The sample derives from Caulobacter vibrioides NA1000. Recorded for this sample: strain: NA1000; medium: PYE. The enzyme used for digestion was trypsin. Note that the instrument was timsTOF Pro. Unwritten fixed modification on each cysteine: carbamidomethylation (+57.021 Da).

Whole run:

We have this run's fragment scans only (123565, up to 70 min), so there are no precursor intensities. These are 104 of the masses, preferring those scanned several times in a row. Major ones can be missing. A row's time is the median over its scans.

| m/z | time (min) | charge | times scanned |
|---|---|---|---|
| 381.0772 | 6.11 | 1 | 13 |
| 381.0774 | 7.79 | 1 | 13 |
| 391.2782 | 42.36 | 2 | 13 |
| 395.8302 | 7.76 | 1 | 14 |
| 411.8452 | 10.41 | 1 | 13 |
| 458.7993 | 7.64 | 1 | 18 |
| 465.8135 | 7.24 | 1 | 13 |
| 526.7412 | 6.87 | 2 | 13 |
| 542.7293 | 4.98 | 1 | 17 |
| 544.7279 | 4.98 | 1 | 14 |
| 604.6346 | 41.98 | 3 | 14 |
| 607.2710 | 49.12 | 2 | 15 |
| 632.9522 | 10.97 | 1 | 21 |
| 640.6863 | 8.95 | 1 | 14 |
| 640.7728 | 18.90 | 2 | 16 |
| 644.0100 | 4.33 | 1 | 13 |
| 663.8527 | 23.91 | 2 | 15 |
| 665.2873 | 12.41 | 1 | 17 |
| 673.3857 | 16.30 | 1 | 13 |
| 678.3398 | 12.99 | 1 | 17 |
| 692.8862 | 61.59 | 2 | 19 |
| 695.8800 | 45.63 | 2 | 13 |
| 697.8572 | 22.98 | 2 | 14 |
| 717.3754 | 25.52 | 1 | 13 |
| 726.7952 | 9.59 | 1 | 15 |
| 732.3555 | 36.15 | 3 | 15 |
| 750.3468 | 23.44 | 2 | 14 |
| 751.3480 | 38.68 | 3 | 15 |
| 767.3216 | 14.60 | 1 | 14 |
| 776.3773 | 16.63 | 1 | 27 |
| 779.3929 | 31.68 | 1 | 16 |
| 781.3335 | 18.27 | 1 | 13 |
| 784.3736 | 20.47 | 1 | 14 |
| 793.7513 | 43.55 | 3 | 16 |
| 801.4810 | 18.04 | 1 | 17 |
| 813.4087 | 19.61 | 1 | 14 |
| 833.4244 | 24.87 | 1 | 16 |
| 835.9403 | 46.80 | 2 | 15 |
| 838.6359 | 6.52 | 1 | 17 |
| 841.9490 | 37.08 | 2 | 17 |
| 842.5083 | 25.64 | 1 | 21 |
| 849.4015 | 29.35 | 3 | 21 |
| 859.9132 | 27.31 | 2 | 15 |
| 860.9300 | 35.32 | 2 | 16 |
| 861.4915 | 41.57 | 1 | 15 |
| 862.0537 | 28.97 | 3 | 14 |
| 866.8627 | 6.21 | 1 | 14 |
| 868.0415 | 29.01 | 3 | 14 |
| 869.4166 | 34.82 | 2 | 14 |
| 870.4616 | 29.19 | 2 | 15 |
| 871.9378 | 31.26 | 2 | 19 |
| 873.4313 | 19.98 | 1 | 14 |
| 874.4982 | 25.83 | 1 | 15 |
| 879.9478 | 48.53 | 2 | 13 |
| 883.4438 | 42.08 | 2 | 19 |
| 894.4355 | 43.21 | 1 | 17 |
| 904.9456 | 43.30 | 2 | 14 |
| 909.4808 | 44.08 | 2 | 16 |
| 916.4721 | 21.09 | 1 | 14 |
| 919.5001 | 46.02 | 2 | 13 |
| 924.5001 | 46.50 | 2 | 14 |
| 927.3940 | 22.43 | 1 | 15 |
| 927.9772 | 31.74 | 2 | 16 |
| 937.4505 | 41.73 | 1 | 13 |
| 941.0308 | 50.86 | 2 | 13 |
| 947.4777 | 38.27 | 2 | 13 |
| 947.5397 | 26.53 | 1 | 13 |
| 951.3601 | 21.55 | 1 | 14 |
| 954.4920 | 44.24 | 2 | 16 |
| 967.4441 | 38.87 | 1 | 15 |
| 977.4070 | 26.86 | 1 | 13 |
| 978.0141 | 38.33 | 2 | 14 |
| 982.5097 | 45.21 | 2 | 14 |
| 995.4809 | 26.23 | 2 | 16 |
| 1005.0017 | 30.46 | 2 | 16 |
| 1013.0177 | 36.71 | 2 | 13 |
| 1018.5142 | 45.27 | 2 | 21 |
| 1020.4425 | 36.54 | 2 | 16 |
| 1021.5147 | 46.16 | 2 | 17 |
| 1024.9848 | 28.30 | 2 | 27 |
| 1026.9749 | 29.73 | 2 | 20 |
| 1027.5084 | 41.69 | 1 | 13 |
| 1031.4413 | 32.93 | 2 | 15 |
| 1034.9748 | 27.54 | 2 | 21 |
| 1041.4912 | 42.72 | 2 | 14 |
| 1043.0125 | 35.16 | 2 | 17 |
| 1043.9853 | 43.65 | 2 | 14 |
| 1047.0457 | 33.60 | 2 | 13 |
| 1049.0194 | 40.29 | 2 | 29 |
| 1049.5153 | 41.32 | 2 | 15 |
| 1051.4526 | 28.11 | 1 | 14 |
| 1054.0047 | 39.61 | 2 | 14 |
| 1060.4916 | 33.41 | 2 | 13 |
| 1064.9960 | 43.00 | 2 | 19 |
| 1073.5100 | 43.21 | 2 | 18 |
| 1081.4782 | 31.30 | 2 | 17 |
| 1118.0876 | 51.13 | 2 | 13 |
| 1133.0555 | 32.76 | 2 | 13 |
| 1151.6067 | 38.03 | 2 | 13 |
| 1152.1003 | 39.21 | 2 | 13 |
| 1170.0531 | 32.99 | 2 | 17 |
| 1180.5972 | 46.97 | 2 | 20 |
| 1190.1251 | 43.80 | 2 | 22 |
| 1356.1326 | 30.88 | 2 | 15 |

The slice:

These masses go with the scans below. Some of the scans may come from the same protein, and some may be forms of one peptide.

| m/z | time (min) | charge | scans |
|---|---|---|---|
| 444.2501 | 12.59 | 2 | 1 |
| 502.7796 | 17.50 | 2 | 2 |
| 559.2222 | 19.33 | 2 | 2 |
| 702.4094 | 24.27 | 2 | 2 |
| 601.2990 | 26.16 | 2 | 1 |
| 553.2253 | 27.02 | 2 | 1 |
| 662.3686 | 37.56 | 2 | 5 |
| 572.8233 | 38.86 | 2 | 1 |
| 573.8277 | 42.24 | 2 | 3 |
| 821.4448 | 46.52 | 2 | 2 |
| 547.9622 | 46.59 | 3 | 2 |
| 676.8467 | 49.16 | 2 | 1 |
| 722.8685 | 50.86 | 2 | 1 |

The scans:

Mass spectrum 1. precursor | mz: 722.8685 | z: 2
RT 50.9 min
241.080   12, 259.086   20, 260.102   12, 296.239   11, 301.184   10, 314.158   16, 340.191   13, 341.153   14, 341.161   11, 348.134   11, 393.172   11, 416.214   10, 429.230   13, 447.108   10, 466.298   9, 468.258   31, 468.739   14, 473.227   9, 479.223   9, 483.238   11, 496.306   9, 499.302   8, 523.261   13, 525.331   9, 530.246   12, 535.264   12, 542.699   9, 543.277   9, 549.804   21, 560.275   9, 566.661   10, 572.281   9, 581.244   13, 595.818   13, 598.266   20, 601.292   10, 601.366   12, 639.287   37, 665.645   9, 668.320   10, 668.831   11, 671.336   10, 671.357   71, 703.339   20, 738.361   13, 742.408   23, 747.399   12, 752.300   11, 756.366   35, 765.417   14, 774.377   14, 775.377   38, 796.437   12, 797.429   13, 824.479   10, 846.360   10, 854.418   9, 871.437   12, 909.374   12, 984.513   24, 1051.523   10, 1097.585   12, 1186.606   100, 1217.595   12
Fragment assignments:
  348.134 y3
  468.258 int(WAPL)
  671.357 y6
  703.339 b7
  742.408 y7
  756.366 b8-H2O
  774.377 b8
  871.437 b9
  984.513 b10
  1097.585 b11
Candidate: TTVSGAWAPLIAEE
How sure: 80%
Source protein: ATP-dependent protease ATPase subunit HslU (hslU, B8GW06), if the peptide is right

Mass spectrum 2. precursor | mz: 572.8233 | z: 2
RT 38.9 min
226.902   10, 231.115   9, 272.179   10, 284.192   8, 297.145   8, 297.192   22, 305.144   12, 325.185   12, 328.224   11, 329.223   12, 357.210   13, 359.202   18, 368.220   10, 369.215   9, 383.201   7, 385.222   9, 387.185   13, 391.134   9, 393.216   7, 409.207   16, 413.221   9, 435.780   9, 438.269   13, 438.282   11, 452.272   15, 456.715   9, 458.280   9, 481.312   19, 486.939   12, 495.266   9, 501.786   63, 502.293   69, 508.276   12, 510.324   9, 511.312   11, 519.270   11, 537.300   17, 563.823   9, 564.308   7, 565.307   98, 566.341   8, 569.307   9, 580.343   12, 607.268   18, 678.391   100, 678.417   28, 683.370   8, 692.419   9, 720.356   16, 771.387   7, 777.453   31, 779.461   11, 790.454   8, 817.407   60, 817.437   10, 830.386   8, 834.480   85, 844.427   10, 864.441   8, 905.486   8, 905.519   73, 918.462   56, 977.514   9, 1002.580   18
Fragment assignments:
  325.185 int(PAGV)
  357.210 int(LATA)
  438.269 int(PAGVL)
  501.786 y10 2+
  537.300 y11 2+
  563.823 p-H2O 2+
  564.308 p-NH3 2+
  565.307 y5
  580.343 b7
  678.391 y6
  777.453 y7
  834.480 y8
  905.519 y9
  1002.580 y10
Candidate: AAPAGVLATAFR
How sure: 99%
Source protein: tRNA/rRNA methyltransferase (CCNA_01691, A0A0H3C8K3)

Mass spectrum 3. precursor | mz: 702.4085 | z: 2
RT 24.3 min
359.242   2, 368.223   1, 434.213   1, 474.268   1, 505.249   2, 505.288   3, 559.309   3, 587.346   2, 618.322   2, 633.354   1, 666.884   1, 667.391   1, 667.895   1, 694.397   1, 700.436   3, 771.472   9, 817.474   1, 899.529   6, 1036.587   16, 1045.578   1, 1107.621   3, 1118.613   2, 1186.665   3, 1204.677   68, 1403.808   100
Fragment assignments:
  359.242 y3
  368.223 b4
  434.213 int(PAHQ)
  474.268 y4
  505.249 int(PAHQA)
  505.288 b5
  587.346 y5
  633.354 b6
  666.884 y12 2+
  667.391 y12 2+ iso1
  667.895 y12 2+ iso2
  700.436 y6
  771.472 y7
  817.474 b8
  899.529 y8
  1036.587 y9
  1045.578 b10
  1107.621 y10
  1186.665 y11-H2O
  1204.677 y11
  1403.808 p
Candidate: AKPAHQAIIDLAR
How sure: 99%
Source protein: Inosine-uridine nucleoside N-ribohydrolase (CCNA_02698, A0A0H3CBA8)

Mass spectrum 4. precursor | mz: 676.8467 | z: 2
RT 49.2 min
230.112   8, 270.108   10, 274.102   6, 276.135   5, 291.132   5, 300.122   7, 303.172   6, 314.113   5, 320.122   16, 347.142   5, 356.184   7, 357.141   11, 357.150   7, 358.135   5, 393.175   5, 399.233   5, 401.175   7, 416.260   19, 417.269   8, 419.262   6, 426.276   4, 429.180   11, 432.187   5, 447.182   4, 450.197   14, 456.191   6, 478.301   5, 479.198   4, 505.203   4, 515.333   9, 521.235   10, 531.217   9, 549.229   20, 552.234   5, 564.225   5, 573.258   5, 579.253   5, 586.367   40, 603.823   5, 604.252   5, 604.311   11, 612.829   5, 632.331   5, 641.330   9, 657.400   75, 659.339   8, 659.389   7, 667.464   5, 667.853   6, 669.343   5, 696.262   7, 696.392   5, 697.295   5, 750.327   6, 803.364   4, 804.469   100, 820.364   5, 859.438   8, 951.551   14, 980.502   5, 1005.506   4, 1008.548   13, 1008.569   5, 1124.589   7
Fragment assignments:
  230.112 b3
  274.102 int(GTD)
  303.172 y2
  320.122 int(DGF)
  399.233 y3-NH3
  416.260 y3
  515.333 y4
  521.235 a6
  531.217 b6-H2O
  549.229 b6
  586.367 y5
  603.823 y11-H2O 2+
  604.311 y11-NH3 2+
  612.829 y11 2+
  632.331 y12-H2O 2+
  641.330 y12 2+
  657.400 y6
  667.853 p-H2O 2+
  804.469 y7
  820.364 b9-H2O
  951.551 y8
  1008.569 y9
Candidate: AGTDGFFAAVLQR
How sure: 99%
Source protein: tRNA/rRNA methyltransferase (CCNA_01691, A0A0H3C8K3)

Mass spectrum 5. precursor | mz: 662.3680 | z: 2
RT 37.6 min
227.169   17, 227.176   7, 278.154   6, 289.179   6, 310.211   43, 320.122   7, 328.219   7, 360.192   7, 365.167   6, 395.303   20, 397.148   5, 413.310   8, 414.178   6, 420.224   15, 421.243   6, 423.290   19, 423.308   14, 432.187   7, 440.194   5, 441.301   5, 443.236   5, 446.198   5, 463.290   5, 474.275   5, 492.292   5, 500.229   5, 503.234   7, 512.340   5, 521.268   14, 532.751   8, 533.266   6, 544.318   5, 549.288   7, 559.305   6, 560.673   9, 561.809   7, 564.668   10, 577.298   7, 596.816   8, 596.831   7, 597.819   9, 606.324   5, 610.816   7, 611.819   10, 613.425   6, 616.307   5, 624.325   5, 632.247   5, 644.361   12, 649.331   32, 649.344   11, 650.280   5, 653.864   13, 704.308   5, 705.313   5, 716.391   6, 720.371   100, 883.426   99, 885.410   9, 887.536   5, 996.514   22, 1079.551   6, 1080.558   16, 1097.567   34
Fragment assignments:
  227.176 b2
  310.211 b3-H2O
  328.219 b3
  413.310 a4
  420.224 y4
  423.290 b4-H2O
  432.187 int(AQTM)
  441.301 b4
  521.268 y5
  549.288 y10 2+
  596.816 y11-H2O 2+
  649.331 y6
  653.864 p-NH3 2+
  720.371 y7
  883.426 y8
  996.514 y9
  1079.551 y10-H2O
  1080.558 y10-NH3
  1097.567 y10
Candidate: LLTLYAQTMAAK
How sure: 99%
Source protein: Inosine-uridine nucleoside N-ribohydrolase (CCNA_02698, A0A0H3CBA8)

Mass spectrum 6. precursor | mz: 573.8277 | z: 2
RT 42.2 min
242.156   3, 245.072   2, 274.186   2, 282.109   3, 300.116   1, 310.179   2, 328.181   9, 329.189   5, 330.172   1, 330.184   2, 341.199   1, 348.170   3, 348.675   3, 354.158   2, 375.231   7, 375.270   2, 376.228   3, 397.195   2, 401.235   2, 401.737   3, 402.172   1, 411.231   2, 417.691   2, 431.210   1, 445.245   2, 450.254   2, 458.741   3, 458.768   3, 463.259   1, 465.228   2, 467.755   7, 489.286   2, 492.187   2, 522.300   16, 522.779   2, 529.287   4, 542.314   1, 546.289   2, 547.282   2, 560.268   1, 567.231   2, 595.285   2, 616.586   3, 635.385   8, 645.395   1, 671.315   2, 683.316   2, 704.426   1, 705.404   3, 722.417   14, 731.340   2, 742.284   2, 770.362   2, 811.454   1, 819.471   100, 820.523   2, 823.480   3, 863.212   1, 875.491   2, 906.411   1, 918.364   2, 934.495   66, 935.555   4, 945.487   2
Fragment assignments:
  274.186 y2
  282.109 int(DPS-H2O)
  300.116 int(DPS)
  310.179 b3-H2O
  328.181 b3
  375.231 y3
  401.235 y7-H2O 2+
  445.245 int(PSLF)
  458.741 y8-H2O 2+
  467.755 y8 2+
  522.300 y4
  546.289 int(PSLFT)
  635.385 y5
  722.417 y6
  819.471 y7
  934.495 y8
Candidate: VIDPSLFTVR
How sure: 99%
Source protein: Inosine-uridine nucleoside N-ribohydrolase (CCNA_02698, A0A0H3CBA8)

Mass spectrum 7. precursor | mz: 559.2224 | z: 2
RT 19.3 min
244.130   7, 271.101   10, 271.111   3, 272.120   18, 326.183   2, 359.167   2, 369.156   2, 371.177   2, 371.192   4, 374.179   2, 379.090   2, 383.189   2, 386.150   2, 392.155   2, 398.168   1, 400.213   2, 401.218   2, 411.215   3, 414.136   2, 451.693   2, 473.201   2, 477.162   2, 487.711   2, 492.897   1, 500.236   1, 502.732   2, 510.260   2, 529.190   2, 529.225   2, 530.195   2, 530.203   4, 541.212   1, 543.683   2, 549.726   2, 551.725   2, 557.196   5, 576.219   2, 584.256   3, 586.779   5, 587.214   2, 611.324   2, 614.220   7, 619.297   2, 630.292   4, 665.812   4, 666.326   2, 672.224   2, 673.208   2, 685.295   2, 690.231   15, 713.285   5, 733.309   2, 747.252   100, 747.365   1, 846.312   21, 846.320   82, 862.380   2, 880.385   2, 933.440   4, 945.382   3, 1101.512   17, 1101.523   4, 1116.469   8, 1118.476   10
Fragment assignments:
  244.130 a3
  271.101 y2
  272.120 b3
  371.192 b4
  473.201 y8 2+
  530.203 y4
  557.196 int(CCVH)
  672.224 y5-H2O
  690.231 y5
  747.252 y6
  846.320 y7
  945.382 y8
Candidate: DGVVGCCVHD
How sure: 99%
Source protein: Inosine-uridine nucleoside N-ribohydrolase (CCNA_02698, A0A0H3CBA8)

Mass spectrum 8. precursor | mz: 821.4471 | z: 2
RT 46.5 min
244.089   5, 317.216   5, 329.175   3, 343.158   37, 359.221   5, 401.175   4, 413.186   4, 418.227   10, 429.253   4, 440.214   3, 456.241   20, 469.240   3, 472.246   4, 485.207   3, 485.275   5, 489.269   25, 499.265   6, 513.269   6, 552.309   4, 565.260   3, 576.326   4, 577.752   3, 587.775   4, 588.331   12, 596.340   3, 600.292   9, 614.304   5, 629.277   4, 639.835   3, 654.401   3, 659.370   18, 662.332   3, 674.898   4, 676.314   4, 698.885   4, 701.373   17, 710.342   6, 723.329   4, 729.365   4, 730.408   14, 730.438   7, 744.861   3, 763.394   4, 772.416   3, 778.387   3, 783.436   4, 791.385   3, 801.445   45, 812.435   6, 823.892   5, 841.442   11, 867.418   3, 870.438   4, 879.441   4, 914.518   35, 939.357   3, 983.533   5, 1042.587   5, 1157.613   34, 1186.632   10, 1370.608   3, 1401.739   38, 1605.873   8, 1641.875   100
Fragment assignments:
  343.158 b3
  418.227 y4
  456.241 b4
  472.246 y5-NH3
  489.269 y5
  513.269 b5
  588.331 y6
  600.292 b6
  659.370 y7
  698.885 y15-H2O 2+
  710.342 b7-H2O
  730.408 y8
  763.394 y16-NH3 2+
  783.436 y9-H2O
  801.445 y9
  812.435 p-H2O 2+
  841.442 b8
  914.518 y10
  983.533 b10
  1042.587 y11
  1186.632 y13
  1641.875 p
Candidate: VQDLGSQIAAAVAGDVK
How sure: 99%
Source protein: tRNA/rRNA methyltransferase (CCNA_01691, A0A0H3C8K3)

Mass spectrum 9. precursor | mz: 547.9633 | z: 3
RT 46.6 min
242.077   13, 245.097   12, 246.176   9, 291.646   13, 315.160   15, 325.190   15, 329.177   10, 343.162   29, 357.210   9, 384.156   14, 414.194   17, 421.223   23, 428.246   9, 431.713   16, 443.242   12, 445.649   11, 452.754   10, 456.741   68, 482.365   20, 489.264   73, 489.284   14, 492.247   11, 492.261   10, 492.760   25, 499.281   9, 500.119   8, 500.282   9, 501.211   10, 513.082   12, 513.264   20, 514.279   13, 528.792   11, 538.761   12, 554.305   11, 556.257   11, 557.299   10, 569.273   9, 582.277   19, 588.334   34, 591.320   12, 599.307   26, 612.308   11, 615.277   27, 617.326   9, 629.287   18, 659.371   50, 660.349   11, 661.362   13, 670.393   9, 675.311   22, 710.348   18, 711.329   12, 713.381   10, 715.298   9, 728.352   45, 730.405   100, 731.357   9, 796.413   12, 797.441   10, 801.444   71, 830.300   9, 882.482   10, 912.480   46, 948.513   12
The same neutral mass as scan 8, at another charge and at about the same time. The peaks in common include scan 8's b3, b5, y5, y6, y7, y8 and y9.
Fragment assignments:
  246.176 y2
  315.160 a3
  329.177 int(SQI)
  343.162 b3
  414.194 int(QDLG)
  489.264 y5
  513.264 b5
  582.277 b6-H2O
  588.334 y6
  659.371 y7
  710.348 b7-H2O
  711.329 b7-NH3
  713.381 y8-NH3
  728.352 b7
  730.405 y8
  801.444 y9
  912.480 b9
Candidate: VQDLGSQIAAAVAGDVK
How sure: 99%
Source protein: tRNA/rRNA methyltransferase (CCNA_01691, A0A0H3C8K3)

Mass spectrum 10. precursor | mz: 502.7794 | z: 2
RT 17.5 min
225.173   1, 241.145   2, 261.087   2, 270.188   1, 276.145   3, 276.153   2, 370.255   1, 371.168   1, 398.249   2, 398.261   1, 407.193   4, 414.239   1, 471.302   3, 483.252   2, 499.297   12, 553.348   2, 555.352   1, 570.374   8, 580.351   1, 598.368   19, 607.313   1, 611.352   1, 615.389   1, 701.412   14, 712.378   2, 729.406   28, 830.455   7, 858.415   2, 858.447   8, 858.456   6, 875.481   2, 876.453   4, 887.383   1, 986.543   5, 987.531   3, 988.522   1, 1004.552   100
Fragment assignments:
  241.145 b4-H2O 2+
  270.188 b2
  276.153 y2
  370.255 a3
  398.249 b3
  407.193 y3
  471.302 a4
  499.297 b4
  570.374 a5
  580.351 b5-H2O
  598.368 b5
  607.313 y5
  701.412 a6
  712.378 b6-NH3
  729.406 b6
  830.455 y7-H2O
  858.447 b7
  1004.552 p
Candidate: RLQTVMEK
How sure: 99%
Source protein: ATP-dependent protease ATPase subunit HslU (hslU, B8GW06)

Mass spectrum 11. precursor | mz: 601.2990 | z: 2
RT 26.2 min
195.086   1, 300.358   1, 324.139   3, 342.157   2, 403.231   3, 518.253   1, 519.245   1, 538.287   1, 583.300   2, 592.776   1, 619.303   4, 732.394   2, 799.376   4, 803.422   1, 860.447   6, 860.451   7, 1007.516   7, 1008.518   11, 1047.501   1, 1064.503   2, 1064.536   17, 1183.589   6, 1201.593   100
Fragment assignments:
  195.086 b2
  342.157 b3
  403.231 y3
  518.253 y4
  583.300 b6
  619.303 y5
  732.394 y6
  799.376 b8
  803.422 y7
  860.447 y8
  1007.516 y9
  1047.501 y10-NH3
  1064.536 y10
  1201.593 p
Candidate: HGFGALTDVER
How sure: 99%
Source protein: tRNA/rRNA methyltransferase (CCNA_01691, A0A0H3C8K3)

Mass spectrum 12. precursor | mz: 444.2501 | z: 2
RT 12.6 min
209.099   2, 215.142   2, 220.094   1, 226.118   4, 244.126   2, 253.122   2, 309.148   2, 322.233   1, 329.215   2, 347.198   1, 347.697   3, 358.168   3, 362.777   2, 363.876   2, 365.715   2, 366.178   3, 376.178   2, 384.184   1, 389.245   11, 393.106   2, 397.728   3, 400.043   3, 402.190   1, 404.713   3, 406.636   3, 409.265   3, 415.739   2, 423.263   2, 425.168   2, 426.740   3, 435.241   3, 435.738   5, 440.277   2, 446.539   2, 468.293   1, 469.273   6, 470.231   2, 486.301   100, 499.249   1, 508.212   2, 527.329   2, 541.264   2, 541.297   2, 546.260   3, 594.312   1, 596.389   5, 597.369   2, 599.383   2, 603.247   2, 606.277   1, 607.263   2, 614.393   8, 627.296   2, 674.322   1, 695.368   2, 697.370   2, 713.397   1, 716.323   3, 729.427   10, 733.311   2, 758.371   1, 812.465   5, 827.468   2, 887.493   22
Fragment assignments:
  244.126 int(DK)
  384.184 b4-H2O
  389.245 y3
  402.190 b4
  415.739 y7 2+
  435.241 p-H2O 2+
  435.738 p-NH3 2+
  468.293 y4-H2O
  469.273 y4-NH3
  486.301 y4
  499.249 b5
  594.312 b6-H2O
  596.389 y5-H2O
  597.369 y5-NH3
  614.393 y5
  695.368 b7-H2O
  729.427 y6
  812.465 y7-H2O
  887.493 p
Candidate: GTDKPLTR
How sure: 99%
Source protein: Inosine-uridine nucleoside N-ribohydrolase (CCNA_02698, A0A0H3CBA8)

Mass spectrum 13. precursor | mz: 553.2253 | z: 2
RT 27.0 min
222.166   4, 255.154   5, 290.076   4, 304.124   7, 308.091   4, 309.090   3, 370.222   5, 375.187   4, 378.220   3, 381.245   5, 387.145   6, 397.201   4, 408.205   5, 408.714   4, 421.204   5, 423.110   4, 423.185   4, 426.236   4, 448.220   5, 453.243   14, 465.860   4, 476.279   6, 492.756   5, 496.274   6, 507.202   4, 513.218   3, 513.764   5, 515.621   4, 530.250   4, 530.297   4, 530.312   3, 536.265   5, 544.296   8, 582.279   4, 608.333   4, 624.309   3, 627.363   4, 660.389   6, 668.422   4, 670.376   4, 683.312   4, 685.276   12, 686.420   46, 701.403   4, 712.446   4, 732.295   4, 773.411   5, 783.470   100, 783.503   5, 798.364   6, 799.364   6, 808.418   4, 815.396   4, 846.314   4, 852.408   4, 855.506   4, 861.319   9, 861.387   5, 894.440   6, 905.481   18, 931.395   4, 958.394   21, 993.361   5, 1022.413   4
Fragment assignments:
  308.091 y2
  798.364 b7
  861.319 y7
  958.394 b8
Candidate: LMMHGLDCE
How sure: 65%
Source protein: Uncharacterized protein (CCNA_00906, A0A0H3C6S5), if the peptide is right

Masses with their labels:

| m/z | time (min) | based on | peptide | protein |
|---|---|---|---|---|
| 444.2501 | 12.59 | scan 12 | GTDKPLTR | Inosine-uridine nucleoside N-ribohydrolase (A0A0H3CBA8) |
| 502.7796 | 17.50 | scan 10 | RLQTVMEK | hslU |
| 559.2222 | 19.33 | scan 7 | DGVVGCCVHD | Inosine-uridine nucleoside N-ribohydrolase (A0A0H3CBA8) |
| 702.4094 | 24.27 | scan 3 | AKPAHQAIIDLAR | Inosine-uridine nucleoside N-ribohydrolase (A0A0H3CBA8) |
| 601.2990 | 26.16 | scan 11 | HGFGALTDVER | tRNA/rRNA methyltransferase (A0A0H3C8K3) |
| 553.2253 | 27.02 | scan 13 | LMMHGLDCE (uncertain) | Uncharacterized protein (A0A0H3C6S5), if the peptide is right |
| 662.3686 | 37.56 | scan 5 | LLTLYAQTMAAK | Inosine-uridine nucleoside N-ribohydrolase (A0A0H3CBA8) |
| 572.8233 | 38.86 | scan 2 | AAPAGVLATAFR | tRNA/rRNA methyltransferase (A0A0H3C8K3) |
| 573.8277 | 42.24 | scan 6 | VIDPSLFTVR | Inosine-uridine nucleoside N-ribohydrolase (A0A0H3CBA8) |
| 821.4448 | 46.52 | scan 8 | VQDLGSQIAAAVAGDVK | tRNA/rRNA methyltransferase (A0A0H3C8K3) |
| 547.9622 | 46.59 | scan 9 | VQDLGSQIAAAVAGDVK | tRNA/rRNA methyltransferase (A0A0H3C8K3) |
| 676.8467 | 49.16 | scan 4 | AGTDGFFAAVLQR | tRNA/rRNA methyltransferase (A0A0H3C8K3) |
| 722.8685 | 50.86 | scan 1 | TTVSGAWAPLIAEE (uncertain) | hslU, if the peptide is right |

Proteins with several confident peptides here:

- Scans 2, 4, 8, 9 and 11: 4 peptides of tRNA/rRNA methyltransferase (CCNA_01691, A0A0H3C8K3). These scans cover residues 96-106, 178-189, 215-231 and 408-420 of its 425 residues.
- Scans 3, 5, 6, 7 and 12: 5 peptides of Inosine-uridine nucleoside N-ribohydrolase (CCNA_02698, A0A0H3CBA8). These scans cover residues 67-74, 104-116, 238-247, 254-263 and 310-321 of its 323 residues.